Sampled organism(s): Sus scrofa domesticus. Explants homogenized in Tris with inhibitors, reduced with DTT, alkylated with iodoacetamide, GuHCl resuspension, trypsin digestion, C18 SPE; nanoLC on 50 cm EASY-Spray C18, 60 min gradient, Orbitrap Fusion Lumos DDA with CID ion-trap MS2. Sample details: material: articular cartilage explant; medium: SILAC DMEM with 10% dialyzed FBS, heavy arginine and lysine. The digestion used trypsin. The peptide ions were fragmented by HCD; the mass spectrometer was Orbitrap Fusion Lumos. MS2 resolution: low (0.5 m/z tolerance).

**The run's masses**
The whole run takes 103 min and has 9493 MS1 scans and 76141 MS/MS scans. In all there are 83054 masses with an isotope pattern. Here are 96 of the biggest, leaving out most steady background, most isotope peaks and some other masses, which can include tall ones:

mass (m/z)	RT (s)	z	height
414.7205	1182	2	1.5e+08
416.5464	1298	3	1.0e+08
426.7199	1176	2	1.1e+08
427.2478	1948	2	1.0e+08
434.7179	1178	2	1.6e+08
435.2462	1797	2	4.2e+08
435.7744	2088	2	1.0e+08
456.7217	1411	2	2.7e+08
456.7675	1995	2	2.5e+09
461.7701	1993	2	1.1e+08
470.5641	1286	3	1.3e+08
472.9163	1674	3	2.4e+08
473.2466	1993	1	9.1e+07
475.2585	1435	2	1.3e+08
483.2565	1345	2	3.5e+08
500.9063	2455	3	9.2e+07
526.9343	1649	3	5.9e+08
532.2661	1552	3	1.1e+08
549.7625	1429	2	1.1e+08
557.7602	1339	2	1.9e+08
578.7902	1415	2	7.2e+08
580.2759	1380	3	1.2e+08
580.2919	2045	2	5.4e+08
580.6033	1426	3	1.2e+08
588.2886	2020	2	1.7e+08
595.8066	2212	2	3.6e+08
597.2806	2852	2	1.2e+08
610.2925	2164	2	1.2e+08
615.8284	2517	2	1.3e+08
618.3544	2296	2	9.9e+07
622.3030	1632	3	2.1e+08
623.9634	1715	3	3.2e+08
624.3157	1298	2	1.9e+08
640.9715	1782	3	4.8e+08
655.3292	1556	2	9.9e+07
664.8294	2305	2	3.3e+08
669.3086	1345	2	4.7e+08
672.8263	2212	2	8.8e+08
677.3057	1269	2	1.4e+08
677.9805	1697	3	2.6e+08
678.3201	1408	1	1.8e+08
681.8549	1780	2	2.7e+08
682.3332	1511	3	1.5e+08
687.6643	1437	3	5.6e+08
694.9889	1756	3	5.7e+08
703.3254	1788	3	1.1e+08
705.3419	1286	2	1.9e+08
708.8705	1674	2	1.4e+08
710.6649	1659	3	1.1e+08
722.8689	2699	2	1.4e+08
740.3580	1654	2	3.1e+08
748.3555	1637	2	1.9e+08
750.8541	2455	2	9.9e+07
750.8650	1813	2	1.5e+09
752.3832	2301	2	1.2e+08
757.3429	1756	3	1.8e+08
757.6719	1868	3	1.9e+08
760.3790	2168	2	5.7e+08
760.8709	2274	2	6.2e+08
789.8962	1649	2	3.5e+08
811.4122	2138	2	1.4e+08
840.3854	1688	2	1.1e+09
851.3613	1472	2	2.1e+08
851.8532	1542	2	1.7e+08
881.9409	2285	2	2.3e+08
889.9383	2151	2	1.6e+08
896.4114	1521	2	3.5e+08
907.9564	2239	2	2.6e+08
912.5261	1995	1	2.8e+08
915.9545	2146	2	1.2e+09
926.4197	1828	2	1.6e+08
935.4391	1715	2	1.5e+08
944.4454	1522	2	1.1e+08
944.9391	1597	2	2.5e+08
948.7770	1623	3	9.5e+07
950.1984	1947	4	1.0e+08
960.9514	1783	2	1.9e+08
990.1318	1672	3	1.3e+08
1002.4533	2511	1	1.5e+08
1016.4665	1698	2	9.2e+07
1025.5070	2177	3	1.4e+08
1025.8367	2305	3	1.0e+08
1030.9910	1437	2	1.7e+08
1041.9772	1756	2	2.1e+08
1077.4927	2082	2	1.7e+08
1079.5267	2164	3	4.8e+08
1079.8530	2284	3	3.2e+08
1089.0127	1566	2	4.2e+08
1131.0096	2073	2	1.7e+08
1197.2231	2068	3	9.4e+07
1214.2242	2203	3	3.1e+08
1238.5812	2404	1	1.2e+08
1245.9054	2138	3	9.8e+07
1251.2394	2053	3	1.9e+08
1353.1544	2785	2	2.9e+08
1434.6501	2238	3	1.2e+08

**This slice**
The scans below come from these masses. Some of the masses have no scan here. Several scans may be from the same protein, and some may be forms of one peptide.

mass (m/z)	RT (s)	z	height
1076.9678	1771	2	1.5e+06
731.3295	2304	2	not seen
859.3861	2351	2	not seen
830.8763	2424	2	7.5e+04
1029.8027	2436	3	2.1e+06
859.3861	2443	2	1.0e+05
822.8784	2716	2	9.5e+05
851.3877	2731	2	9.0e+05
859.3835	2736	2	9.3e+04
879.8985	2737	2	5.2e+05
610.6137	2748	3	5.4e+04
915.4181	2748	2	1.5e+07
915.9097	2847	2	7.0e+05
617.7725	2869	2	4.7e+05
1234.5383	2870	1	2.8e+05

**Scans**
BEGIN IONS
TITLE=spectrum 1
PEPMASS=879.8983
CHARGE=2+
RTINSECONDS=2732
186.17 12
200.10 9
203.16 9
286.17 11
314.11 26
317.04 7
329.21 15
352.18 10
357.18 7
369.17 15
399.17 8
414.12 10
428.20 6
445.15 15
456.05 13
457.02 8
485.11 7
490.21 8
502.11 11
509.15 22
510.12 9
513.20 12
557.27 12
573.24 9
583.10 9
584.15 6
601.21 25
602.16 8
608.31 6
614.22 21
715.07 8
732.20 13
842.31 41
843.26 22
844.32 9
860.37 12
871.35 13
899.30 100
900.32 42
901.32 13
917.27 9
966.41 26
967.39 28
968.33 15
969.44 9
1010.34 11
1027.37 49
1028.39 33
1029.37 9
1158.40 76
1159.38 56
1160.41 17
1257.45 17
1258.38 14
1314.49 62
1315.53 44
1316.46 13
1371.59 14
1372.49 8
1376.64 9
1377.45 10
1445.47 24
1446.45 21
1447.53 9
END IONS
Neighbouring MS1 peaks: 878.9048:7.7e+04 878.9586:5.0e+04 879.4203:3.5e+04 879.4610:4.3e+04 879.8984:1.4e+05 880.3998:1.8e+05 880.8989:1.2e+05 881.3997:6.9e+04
Potential peptides:
#1 GGAQMGVMQGPMGPMGPR	secure
Source protein: Collagen type II alpha 1 chain (COL2A1, A0A8D0WGK8)
Peak labels:
  329.21 y3 +GPR
  557.27 y5 +PM
  614.22 y6 +G
  842.31 y8 +PM
  899.30 y9 +G
  1027.37 y10 +Q
  1158.40 y11 +M
  1257.45 y12 +V
  1314.49 y13 +G
  1445.47 y14 +M
  314.11 b4
  445.15 b5 +M
  502.11 b6 +G
  601.21 b7 +V
  732.20 b8 +M
  860.37 b9 +Q
  917.27 b10 +G
  1010.34 y10-NH3
  428.20 b5-NH3
  485.11 b6-NH3
  583.10 b7-H2O
  715.07 b8-NH3
  573.24 a7
  602.16 b7 isotope
  900.32 y9 isotope
  1028.39 y10 isotope
  1159.38 y11 isotope
  1258.38 y12 isotope
  1315.53 y13 isotope
  1446.45 y14 isotope

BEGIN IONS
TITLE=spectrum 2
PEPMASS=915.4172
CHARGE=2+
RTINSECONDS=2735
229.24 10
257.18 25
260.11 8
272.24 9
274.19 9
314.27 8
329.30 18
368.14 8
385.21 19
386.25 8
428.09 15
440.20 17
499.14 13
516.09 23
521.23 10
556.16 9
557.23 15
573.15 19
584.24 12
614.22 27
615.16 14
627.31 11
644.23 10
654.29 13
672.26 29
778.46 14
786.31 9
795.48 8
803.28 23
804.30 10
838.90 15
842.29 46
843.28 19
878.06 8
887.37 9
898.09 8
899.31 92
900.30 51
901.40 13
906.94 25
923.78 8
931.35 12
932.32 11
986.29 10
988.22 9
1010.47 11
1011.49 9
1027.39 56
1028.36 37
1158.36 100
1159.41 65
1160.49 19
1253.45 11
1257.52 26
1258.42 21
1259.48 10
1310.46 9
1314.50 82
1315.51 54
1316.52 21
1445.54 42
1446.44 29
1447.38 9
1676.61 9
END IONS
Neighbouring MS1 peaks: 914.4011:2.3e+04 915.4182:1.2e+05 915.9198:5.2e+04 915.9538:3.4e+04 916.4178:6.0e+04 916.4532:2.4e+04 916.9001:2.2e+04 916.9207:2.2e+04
Relative to scan 1, the neutral mass is about 71.04 Da heavier. The peaks in common include scan 1's y6, y8, y9, y10, y11, y12, y13 and y14. Shifted by that mass: that scan's b4 to 385.21 (b5 here), b5 to 516.09 (b6 here), b6 to 573.15 (b7 here), b7 to 672.26 (b8 here), b8 to 803.28 (b9 here).
Potential peptides:
#1 AGGAQMGVMQGPMGPMGPR	secure
Source protein: Collagen type II alpha 1 chain (COL2A1, A0A8D0WGK8)
Peak labels:
  557.23 y5
  614.22 y6 +G
  842.29 y8 +PM
  899.31 y9 +G
  1027.39 y10 +Q
  1158.36 y11 +M
  1257.52 y12 +V
  1314.50 y13 +G
  1445.54 y14 +M
  257.18 b4
  385.21 b5 +Q
  516.09 b6 +M
  573.15 b7 +G
  672.26 b8 +V
  803.28 b9 +M
  931.35 b10 +Q
  988.22 b11 +G
  368.14 b5-NH3
  499.14 b6-NH3
  556.16 b7-NH3
  654.29 b8-H2O
  786.31 b9-NH3
  644.23 a8
  615.16 y6 isotope
  804.30 b9 isotope
  843.28 y8 isotope
  900.30 y9 isotope
  1028.36 y10 isotope
  1159.41 y11 isotope
  1258.42 y12 isotope
  1315.51 y13 isotope
  1446.44 y14 isotope

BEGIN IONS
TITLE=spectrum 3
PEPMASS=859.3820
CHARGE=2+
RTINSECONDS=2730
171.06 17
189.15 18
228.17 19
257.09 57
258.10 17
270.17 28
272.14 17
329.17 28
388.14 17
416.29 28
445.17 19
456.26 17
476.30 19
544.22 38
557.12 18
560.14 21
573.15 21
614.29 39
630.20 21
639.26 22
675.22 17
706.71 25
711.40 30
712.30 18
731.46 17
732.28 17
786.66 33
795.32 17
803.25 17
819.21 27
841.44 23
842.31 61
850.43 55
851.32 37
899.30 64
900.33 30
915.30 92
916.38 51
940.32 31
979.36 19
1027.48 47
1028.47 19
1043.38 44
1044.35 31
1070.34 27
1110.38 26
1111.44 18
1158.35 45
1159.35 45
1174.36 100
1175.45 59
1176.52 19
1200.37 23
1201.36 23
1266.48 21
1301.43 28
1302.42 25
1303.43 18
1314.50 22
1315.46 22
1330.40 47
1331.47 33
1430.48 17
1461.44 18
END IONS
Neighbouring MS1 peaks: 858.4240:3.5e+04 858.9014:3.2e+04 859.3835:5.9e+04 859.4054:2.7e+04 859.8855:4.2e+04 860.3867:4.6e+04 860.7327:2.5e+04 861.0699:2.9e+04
Potential peptides:
#1 GAQMGVM[+15.9949]QGPMGPMGPR	outside chance
#2 GAQMGVMQGPM[+15.9949]GPMGPR	outside chance
#3 GAQMGVMQGP[+15.9949]MGPMGPR	outside chance
#4 GAQMGVMQGPMGPM[+15.9949]GPR	outside chance
Source protein: Collagen type II alpha 1 chain (COL2A1, A0A8D0WGK8)
Peak labels for the leading candidate:
  272.14 y2 +PR
  329.17 y3 +G
  557.12 y5 +PM
  614.29 y6 +G
  842.31 y8 +PM
  899.30 y9 +G
  1027.48 y10 +Q
  1174.36 y11 +M[+15.9949]
  1330.40 y13 +GV
  731.46 y14++ +M
  795.32 y15++ +Q
  257.09 b3 +GAQ
  388.14 b4 +M
  445.17 b5 +G
  544.22 b6 +V
  819.21 b8 +M[+15.9949]Q
  850.43 precursor-H2O++
  900.33 y9 isotope
  1028.47 y10 isotope
  1175.45 y11 isotope
  1331.47 y13 isotope

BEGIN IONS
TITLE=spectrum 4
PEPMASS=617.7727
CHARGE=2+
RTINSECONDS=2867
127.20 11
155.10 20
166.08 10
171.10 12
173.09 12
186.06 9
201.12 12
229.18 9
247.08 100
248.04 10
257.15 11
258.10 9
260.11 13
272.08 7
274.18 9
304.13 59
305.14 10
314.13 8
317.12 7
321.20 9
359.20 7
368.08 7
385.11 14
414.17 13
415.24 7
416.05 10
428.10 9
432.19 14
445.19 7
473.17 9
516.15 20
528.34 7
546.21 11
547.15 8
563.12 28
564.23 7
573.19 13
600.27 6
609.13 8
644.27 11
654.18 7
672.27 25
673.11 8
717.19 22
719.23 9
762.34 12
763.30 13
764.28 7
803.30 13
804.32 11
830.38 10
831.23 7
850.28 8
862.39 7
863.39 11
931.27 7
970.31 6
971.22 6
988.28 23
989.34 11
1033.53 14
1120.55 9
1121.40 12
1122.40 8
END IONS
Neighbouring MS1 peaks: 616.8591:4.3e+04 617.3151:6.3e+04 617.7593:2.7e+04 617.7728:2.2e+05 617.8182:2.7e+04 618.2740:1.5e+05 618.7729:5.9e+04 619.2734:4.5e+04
Relative to scan 2, the neutral mass is about 595.29 Da lighter. The peaks in common include scan 2's b4, b5, b6, b7, b8, b9, b10 and b11. Moved by the same mass: that scan's y8 to 247.08 (y2 here), y9 to 304.13 (y3 here), y10 to 432.19 (y4 here), y11 to 563.12 (y5 here), y13 to 719.23 (y7 here).
Potential peptides:
#1 AGGAQMGVMQGPM	secure
Source protein: Collagen type II alpha 1 chain (COL2A1, A0A8D0WGK8)
Peak labels:
  247.08 y2 +PM
  304.13 y3 +G
  432.19 y4 +Q
  563.12 y5 +M
  719.23 y7 +GV
  850.28 y8 +M
  186.06 b3 +AGG
  257.15 b4 +A
  385.11 b5 +Q
  516.15 b6 +M
  573.19 b7 +G
  672.27 b8 +V
  803.30 b9 +M
  931.27 b10 +Q
  988.28 b11 +G
  414.17 y4-H2O
  546.21 y5-NH3
  368.08 b5-NH3
  654.18 b8-H2O
  970.31 b11-H2O
  971.22 b11-NH3
  229.18 a4 or y2-H2O
  644.27 a8 or y6-H2O
  564.23 y5 isotope
  673.11 b8 isotope
  989.34 b11 isotope

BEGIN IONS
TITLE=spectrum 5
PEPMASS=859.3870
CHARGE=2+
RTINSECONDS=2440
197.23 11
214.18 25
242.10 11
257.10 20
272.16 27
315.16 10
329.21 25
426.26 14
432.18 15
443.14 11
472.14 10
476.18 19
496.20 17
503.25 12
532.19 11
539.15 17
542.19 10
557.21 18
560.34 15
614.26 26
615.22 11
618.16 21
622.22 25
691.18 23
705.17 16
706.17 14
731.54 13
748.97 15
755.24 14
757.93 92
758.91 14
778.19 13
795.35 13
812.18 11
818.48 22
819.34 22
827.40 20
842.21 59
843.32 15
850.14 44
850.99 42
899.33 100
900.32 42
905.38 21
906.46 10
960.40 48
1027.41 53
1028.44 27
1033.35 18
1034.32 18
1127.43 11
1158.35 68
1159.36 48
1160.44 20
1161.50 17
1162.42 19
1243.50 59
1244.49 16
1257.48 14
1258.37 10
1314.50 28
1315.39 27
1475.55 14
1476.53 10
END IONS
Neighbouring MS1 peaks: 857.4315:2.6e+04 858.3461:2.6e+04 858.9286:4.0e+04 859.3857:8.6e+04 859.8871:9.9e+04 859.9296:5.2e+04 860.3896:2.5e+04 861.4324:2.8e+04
Relative to scan 1, the neutral mass is about 41.02 Da lighter. Shared peaks include that scan's y5, y6, y8, y9, y10, y11, y12 and y13. Moved by the same mass: scan 1's b8 to 691.18 (b7 here), b9 to 819.34 (b8 here).
Potential peptides:
#1 GAQM[+15.9949]GVMQGPMGPMGPR	secure
Source protein: Collagen type II alpha 1 chain (COL2A1, A0A8D0WGK8)
Peak labels:
  272.16 y2 +PR
  329.21 y3 +G
  557.21 y5 +PM
  614.26 y6 +G
  842.21 y8 +PM
  899.33 y9 +G
  1027.41 y10 +Q
  1158.35 y11 +M
  1257.48 y12 +V
  1314.50 y13 +G
  731.54 y14++ +M[+15.9949]
  795.35 y15++ +Q
  257.10 b3 +GAQ
  691.18 b7
  819.34 b8 +Q
  539.15 y5-H2O
  542.19 b6-H2O
  532.19 a6
  443.14 b5-H2O or y4-NH3
  850.14 precursor-H2O++
  615.22 y6 isotope
  843.32 y8 isotope
  900.32 y9 isotope
  1028.44 y10 isotope
  1159.36 y11 isotope
  1258.37 y12 isotope
  1315.39 y13 isotope

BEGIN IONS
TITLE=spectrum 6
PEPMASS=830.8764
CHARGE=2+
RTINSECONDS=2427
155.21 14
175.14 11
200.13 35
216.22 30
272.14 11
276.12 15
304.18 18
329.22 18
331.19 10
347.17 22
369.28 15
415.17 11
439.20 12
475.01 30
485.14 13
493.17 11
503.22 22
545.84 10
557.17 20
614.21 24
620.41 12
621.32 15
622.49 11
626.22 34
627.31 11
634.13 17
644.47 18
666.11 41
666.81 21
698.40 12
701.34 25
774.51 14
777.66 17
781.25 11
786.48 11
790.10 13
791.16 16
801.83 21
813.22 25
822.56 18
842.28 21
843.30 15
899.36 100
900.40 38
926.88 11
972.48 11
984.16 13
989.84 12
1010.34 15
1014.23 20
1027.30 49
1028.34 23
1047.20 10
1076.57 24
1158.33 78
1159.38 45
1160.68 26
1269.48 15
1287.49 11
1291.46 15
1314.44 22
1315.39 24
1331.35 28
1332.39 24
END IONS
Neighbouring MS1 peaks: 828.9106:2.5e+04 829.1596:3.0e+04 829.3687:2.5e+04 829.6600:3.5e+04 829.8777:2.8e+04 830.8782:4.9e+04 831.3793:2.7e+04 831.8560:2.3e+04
Compared with scan 5, the neutral mass is about 57.02 Da lighter. Recurring here: that scan's y2, y3, y5, y6, y8, y9, y10 and y11. Moved by the same mass: that scan's b3 to 200.13 (b2 here), b7 to 634.13 (b6 here).
Potential peptides:
#1 AQM[+15.9949]GVMQGPMGPMGPR	secure
Source protein: Collagen type II alpha 1 chain (COL2A1, A0A8D0WGK8)
Peak labels:
  175.14 y1 +R
  272.14 y2 +P
  329.22 y3 +G
  557.17 y5 +PM
  614.21 y6 +G
  842.28 y8 +PM
  899.36 y9 +G
  1027.30 y10 +Q
  1158.33 y11 +M
  200.13 b2 +AQ
  347.17 b3 +M[+15.9949]
  503.22 b5 +GV
  634.13 b6 +M
  1047.20 b10
  1010.34 y10-NH3
  485.14 b5-H2O
  1315.39 b13-NH3
  475.01 a5
  1314.44 y13 or b13-H2O
  900.40 y9 isotope
  1028.34 y10 isotope
  1159.38 y11 isotope

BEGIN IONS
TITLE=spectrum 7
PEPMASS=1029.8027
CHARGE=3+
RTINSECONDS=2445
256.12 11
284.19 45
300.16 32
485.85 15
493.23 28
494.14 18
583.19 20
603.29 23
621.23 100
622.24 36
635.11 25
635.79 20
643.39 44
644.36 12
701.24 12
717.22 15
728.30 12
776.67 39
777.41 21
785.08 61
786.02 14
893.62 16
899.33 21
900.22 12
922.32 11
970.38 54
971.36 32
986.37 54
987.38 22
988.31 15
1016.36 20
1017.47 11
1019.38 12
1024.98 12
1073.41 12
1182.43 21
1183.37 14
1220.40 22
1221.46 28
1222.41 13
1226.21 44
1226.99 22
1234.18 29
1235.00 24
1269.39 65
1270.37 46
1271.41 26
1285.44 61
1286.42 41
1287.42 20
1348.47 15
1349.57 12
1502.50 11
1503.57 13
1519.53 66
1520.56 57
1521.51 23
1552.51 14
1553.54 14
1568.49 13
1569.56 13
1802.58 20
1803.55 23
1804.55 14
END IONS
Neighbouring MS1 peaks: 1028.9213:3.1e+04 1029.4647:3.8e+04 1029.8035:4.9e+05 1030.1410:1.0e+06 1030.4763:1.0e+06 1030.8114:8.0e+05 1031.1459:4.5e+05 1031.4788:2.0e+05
Potential peptides:
#1 GP[+15.9949]PGPAGAP[+15.9949]GPQGFQGNP[+15.9949]GEP[+15.9949]GEP[+15.9949]GVSGPMGPR	outside chance
#2 GPP[+15.9949]GPAGAP[+15.9949]GPQGFQGNP[+15.9949]GEP[+15.9949]GEPGVSGPM[+15.9949]GPR	outside chance
Source protein: Collagen type II alpha 1 chain (COL2A1, A0A8D0WGK8), if the peptide is right
Peak labels for the leading candidate:
  701.24 y7
  970.38 y10 +P[+15.9949]GV
  485.85 y10++
  635.11 y13++ +P[+15.9949]GE
  728.30 y15++ +GE
  1568.49 y16 +P[+15.9949]
  785.08 y16++
  1234.18 y25++
  493.23 b6
  621.23 b8 +GA
  1016.36 b12
  1073.41 b13 +G
  1220.40 b14 +F
  1348.47 b15 +Q
  1519.53 b17 +GN
  603.29 b8-H2O
  1269.39 y13 or y26++
  622.24 b8 isotope
  971.36 y10 isotope
  1017.47 b12 isotope
  1349.57 b15 isotope
  1520.56 b17 isotope
  1569.56 y16 isotope

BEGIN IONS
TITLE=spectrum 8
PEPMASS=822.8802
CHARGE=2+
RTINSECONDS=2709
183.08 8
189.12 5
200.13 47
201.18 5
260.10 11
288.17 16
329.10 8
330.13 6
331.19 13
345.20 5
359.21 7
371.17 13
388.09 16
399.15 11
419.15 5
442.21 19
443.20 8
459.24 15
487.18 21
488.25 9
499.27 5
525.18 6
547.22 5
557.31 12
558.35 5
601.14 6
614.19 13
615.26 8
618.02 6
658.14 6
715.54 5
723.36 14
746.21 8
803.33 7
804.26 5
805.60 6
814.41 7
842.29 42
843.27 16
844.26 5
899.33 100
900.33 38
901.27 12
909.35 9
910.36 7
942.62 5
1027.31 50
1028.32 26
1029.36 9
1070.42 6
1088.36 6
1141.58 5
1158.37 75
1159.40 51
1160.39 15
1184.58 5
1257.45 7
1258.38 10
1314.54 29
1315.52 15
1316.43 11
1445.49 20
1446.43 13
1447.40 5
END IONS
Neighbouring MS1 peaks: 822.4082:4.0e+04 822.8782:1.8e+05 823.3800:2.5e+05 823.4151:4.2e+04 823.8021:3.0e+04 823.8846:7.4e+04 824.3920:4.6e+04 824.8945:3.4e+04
Against scan 6, the neutral mass is about 15.99 Da lighter. Recurring here: scan 6's b2, y3, y5, y6, y8, y9, y10 and y11. Moved by the same mass: that scan's b3 to 331.19, b5 to 487.18.
Potential peptides:
#1 AQMGVMQGPMGPMGPR	secure
Source protein: Collagen type II alpha 1 chain (COL2A1, A0A8D0WGK8)
Peak labels:
  329.10 y3 +GPR
  557.31 y5 +PM
  614.19 y6 +G
  842.29 y8 +PM
  899.33 y9 +G
  1027.31 y10 +Q
  1158.37 y11 +M
  1257.45 y12 +V
  1314.54 y13 +G
  1445.49 y14 +M
  723.36 y14++
  200.13 b2 +AQ
  331.19 b3 +M
  388.09 b4 +G
  487.18 b5 +V
  746.21 b7 +MQ
  803.33 b8 +G
  1088.36 b11 +PMG
  442.21 y4-H2O
  183.08 b2-NH3
  371.17 b4-NH3
  601.14 b6-NH3
  1070.42 b11-H2O
  459.24 a5
  488.25 b5 isotope
  558.35 y5 isotope
  843.27 y8 isotope
  1028.32 y10 isotope
  1159.40 y11 isotope
  1315.52 y13 isotope
  1446.43 y14 isotope

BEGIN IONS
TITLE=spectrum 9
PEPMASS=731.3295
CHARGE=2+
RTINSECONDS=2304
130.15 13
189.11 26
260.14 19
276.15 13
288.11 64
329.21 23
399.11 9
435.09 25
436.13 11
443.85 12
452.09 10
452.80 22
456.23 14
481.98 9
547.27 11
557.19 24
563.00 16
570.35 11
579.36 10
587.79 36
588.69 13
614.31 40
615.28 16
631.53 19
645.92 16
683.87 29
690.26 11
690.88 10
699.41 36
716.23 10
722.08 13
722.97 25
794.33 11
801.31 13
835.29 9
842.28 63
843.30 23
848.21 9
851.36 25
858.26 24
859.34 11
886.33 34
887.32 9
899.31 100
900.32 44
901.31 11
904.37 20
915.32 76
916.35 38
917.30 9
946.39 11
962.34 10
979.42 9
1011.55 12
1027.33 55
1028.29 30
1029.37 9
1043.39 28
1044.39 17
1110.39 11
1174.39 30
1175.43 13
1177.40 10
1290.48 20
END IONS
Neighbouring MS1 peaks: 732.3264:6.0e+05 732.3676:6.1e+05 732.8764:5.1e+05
Compared with scan 6, this peptide measures about 199.09 Da lighter. The peaks in common include scan 6's y3, y5, y6, y8, y9 and y10. Shifted by that mass: that scan's b6 to 435.09 (b4 here), b10 to 848.21 (b8 here).
Potential peptides:
#1 MGVM[+15.9949]QGPMGPMGPR	probable
#2 MGVMQGPM[+15.9949]GPMGPR	outside chance
#3 MGVMQGP[+15.9949]MGPMGPR	outside chance
Source protein: Collagen type II alpha 1 chain (COL2A1, A0A8D0WGK8)
Peak labels for the leading candidate:
  329.21 y3 +GPR
  557.19 y5 +PM
  614.31 y6 +G
  842.28 y8 +PM
  899.31 y9 +G
  1027.33 y10 +Q
  1174.39 y11 +M[+15.9949]
  587.79 y11++
  189.11 b2 +MG
  288.11 b3 +V
  435.09 b4 +M[+15.9949]
  848.21 b8
  260.14 a3
  615.28 y6 isotope
  843.30 y8 isotope
  900.32 y9 isotope
  1028.29 y10 isotope
  1175.43 y11 isotope

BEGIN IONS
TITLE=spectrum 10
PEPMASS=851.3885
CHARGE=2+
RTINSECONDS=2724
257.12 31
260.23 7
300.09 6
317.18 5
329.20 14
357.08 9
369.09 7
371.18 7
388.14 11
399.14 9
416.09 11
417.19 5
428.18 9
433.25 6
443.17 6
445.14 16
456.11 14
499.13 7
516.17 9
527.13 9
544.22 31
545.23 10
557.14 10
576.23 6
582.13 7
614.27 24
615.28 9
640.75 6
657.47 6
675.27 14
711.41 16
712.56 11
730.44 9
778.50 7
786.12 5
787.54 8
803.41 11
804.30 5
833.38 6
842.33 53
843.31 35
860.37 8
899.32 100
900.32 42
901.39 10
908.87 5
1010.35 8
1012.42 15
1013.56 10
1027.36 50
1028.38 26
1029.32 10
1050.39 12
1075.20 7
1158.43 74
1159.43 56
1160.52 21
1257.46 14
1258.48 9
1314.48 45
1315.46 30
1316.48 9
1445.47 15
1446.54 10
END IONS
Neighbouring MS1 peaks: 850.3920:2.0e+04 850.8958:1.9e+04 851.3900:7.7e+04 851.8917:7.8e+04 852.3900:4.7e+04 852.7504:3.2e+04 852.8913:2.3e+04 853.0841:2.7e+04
Against scan 5, the neutral mass is about 16.00 Da lighter. The peaks in common include scan 5's y3, y5, y6, y9, y10, y11, y12 and y13. Shifted by that mass, divided by the ion's charge: scan 5's b7 to 675.27, b8 to 803.41, y15++ to 787.54.
Potential peptides:
#1 GAQMGVMQGPMGPMGPR	secure
Source protein: Collagen type II alpha 1 chain (COL2A1, A0A8D0WGK8)
Peak labels:
  329.20 y3 +GPR
  557.14 y5 +PM
  614.27 y6 +G
  899.32 y9 +GPM
  1027.36 y10 +Q
  1158.43 y11 +M
  1257.46 y12 +V
  1314.48 y13 +G
  1445.47 y14 +M
  787.54 y15++ +Q
  257.12 b3 +GAQ
  388.14 b4 +M
  445.14 b5 +G
  544.22 b6 +V
  675.27 b7 +M
  803.41 b8 +Q
  860.37 b9 +G
  443.17 y4-NH3
  1010.35 y10-NH3
  371.18 b4-NH3
  428.18 b5-NH3
  527.13 b6-NH3
  786.12 b8-NH3
  516.17 a6
  545.23 b6 isotope
  615.28 y6 isotope
  804.30 b8 isotope
  900.32 y9 isotope
  1028.38 y10 isotope
  1159.43 y11 isotope
  1258.48 y12 isotope
  1315.46 y13 isotope
  1446.54 y14 isotope

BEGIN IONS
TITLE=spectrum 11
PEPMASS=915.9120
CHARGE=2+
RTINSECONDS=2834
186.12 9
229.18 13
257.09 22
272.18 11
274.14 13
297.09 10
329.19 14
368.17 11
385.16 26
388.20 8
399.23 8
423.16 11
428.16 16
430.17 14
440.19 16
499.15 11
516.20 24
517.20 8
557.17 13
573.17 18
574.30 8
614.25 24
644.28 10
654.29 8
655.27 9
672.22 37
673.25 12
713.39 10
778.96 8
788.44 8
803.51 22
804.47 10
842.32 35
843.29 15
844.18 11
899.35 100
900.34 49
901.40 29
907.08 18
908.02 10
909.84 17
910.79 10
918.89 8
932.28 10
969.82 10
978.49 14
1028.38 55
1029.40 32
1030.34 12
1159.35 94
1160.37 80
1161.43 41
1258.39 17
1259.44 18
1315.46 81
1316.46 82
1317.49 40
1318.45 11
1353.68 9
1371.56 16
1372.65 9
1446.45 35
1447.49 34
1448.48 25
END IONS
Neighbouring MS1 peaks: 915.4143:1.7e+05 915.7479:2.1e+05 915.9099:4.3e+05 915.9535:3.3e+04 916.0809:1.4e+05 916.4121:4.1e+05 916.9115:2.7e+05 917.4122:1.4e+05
Compared with scan 2, the neutral mass is about 0.99 Da heavier. Shared peaks include scan 2's b5, b6, b7, b8, y5, y6, y8 and y9.
Potential peptides:
#1 AGGAQMGVMQ[+0.9840]GPMGPMGPR	secure
Source protein: Collagen type II alpha 1 chain (COL2A1, A0A8D0WGK8)
Peak labels:
  272.18 y2 +PR
  329.19 y3 +G
  557.17 y5 +PM
  614.25 y6 +G
  842.32 y8 +PM
  899.35 y9 +G
  1028.38 y10 +Q[+0.9840]
  1159.35 y11 +M
  1258.39 y12 +V
  1315.46 y13 +G
  1446.45 y14 +M
  186.12 b3 +AGG
  257.09 b4 +A
  385.16 b5 +Q
  516.20 b6 +M
  573.17 b7 +G
  672.22 b8 +V
  932.28 b10 +MQ[+0.9840]
  1371.56 b15
  368.17 b5-NH3
  499.15 b6-NH3
  654.29 b8-H2O
  655.27 b8-NH3
  644.28 a8
  907.08 precursor-H2O++
  517.20 b6 isotope
  574.30 b7 isotope
  673.25 b8 isotope
  843.29 y8 isotope
  900.34 y9 isotope
  1029.40 y10 isotope
  1160.37 y11 isotope
  1316.46 y13 isotope
  1372.65 b15 isotope
  1447.49 y14 isotope

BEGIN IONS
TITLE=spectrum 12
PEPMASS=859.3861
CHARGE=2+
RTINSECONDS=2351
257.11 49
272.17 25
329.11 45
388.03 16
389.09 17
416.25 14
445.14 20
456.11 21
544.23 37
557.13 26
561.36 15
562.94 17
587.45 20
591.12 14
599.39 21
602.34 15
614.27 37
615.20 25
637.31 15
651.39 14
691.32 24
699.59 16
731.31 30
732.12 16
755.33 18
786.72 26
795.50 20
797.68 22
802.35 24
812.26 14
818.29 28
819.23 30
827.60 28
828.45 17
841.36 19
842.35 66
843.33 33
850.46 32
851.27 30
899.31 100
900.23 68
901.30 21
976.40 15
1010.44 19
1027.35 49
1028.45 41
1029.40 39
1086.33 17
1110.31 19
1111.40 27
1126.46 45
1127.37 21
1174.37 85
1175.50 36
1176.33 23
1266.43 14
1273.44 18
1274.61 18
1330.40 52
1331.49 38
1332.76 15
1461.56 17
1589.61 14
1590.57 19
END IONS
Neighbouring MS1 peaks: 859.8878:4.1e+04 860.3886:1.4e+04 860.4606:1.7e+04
The same precursor as scan 5. A modification may sit on another residue here, which would move the fragments between the two sites. Recurring here: that scan's y3, y5, y6, y8, y9, y10, y14++ and y15++.
Potential peptides:
#1 GAQMGVM[+15.9949]QGPMGPMGPR	secure
Source protein: Collagen type II alpha 1 chain (COL2A1, A0A8D0WGK8)
Peak labels:
  272.17 y2 +PR
  329.11 y3 +G
  557.13 y5 +PM
  614.27 y6 +G
  842.35 y8 +PM
  899.31 y9 +G
  1027.35 y10 +Q
  1174.37 y11 +M[+15.9949]
  1273.44 y12 +V
  637.31 y12++
  1330.40 y13 +G
  1461.56 y14 +M
  731.31 y14++
  1589.61 y15 +Q
  795.50 y15++
  257.11 b3 +GAQ
  388.03 b4 +M
  445.14 b5 +G
  544.23 b6 +V
  691.32 b7 +M[+15.9949]
  819.23 b8 +Q
  1010.44 y10-NH3
  1086.33 b11-H2O
  850.46 precursor-H2O++
  843.33 y8 isotope
  900.23 y9 isotope
  1028.45 y10 isotope
  1175.50 y11 isotope
  1274.61 y12 isotope
  1331.49 y13 isotope

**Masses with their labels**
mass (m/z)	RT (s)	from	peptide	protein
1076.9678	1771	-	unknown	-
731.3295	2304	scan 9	MGVM[+15.9949]QGPMGPMGPR (site uncertain)	COL2A1
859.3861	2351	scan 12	GAQMGVM[+15.9949]QGPMGPMGPR	COL2A1
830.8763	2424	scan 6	AQM[+15.9949]GVMQGPMGPMGPR	COL2A1
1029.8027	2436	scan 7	GP[+15.9949]PGPAGAP[+15.9949]GPQGFQGNP[+15.9949]GEP[+15.9949]GEP[+15.9949]GVSGPMGPR (only a guess)	COL2A1, if the peptide is right
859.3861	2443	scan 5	GAQM[+15.9949]GVMQGPMGPMGPR	COL2A1
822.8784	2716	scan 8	AQMGVMQGPMGPMGPR	COL2A1
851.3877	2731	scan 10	GAQMGVMQGPMGPMGPR	COL2A1
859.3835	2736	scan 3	GAQMGVM[+15.9949]QGPMGPMGPR (site uncertain)	COL2A1
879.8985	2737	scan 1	GGAQMGVMQGPMGPMGPR	COL2A1
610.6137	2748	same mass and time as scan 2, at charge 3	AGGAQMGVMQGPMGPMGPR	COL2A1
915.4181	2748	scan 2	AGGAQMGVMQGPMGPMGPR	COL2A1
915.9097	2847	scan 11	AGGAQMGVMQ[+0.9840]GPMGPMGPR	COL2A1
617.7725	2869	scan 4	AGGAQMGVMQGPM	COL2A1
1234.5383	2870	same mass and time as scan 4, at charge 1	AGGAQMGVMQGPM	COL2A1

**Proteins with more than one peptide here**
- Scans 1, 2, 3, 4, 5, 6, 8, 9, 10, 11 and 12: 6 peptides of Collagen type II alpha 1 chain (COL2A1, A0A8D0WGK8). These scans cover residues 191-209 of its 1487 residues. Scan 7 may belong here too.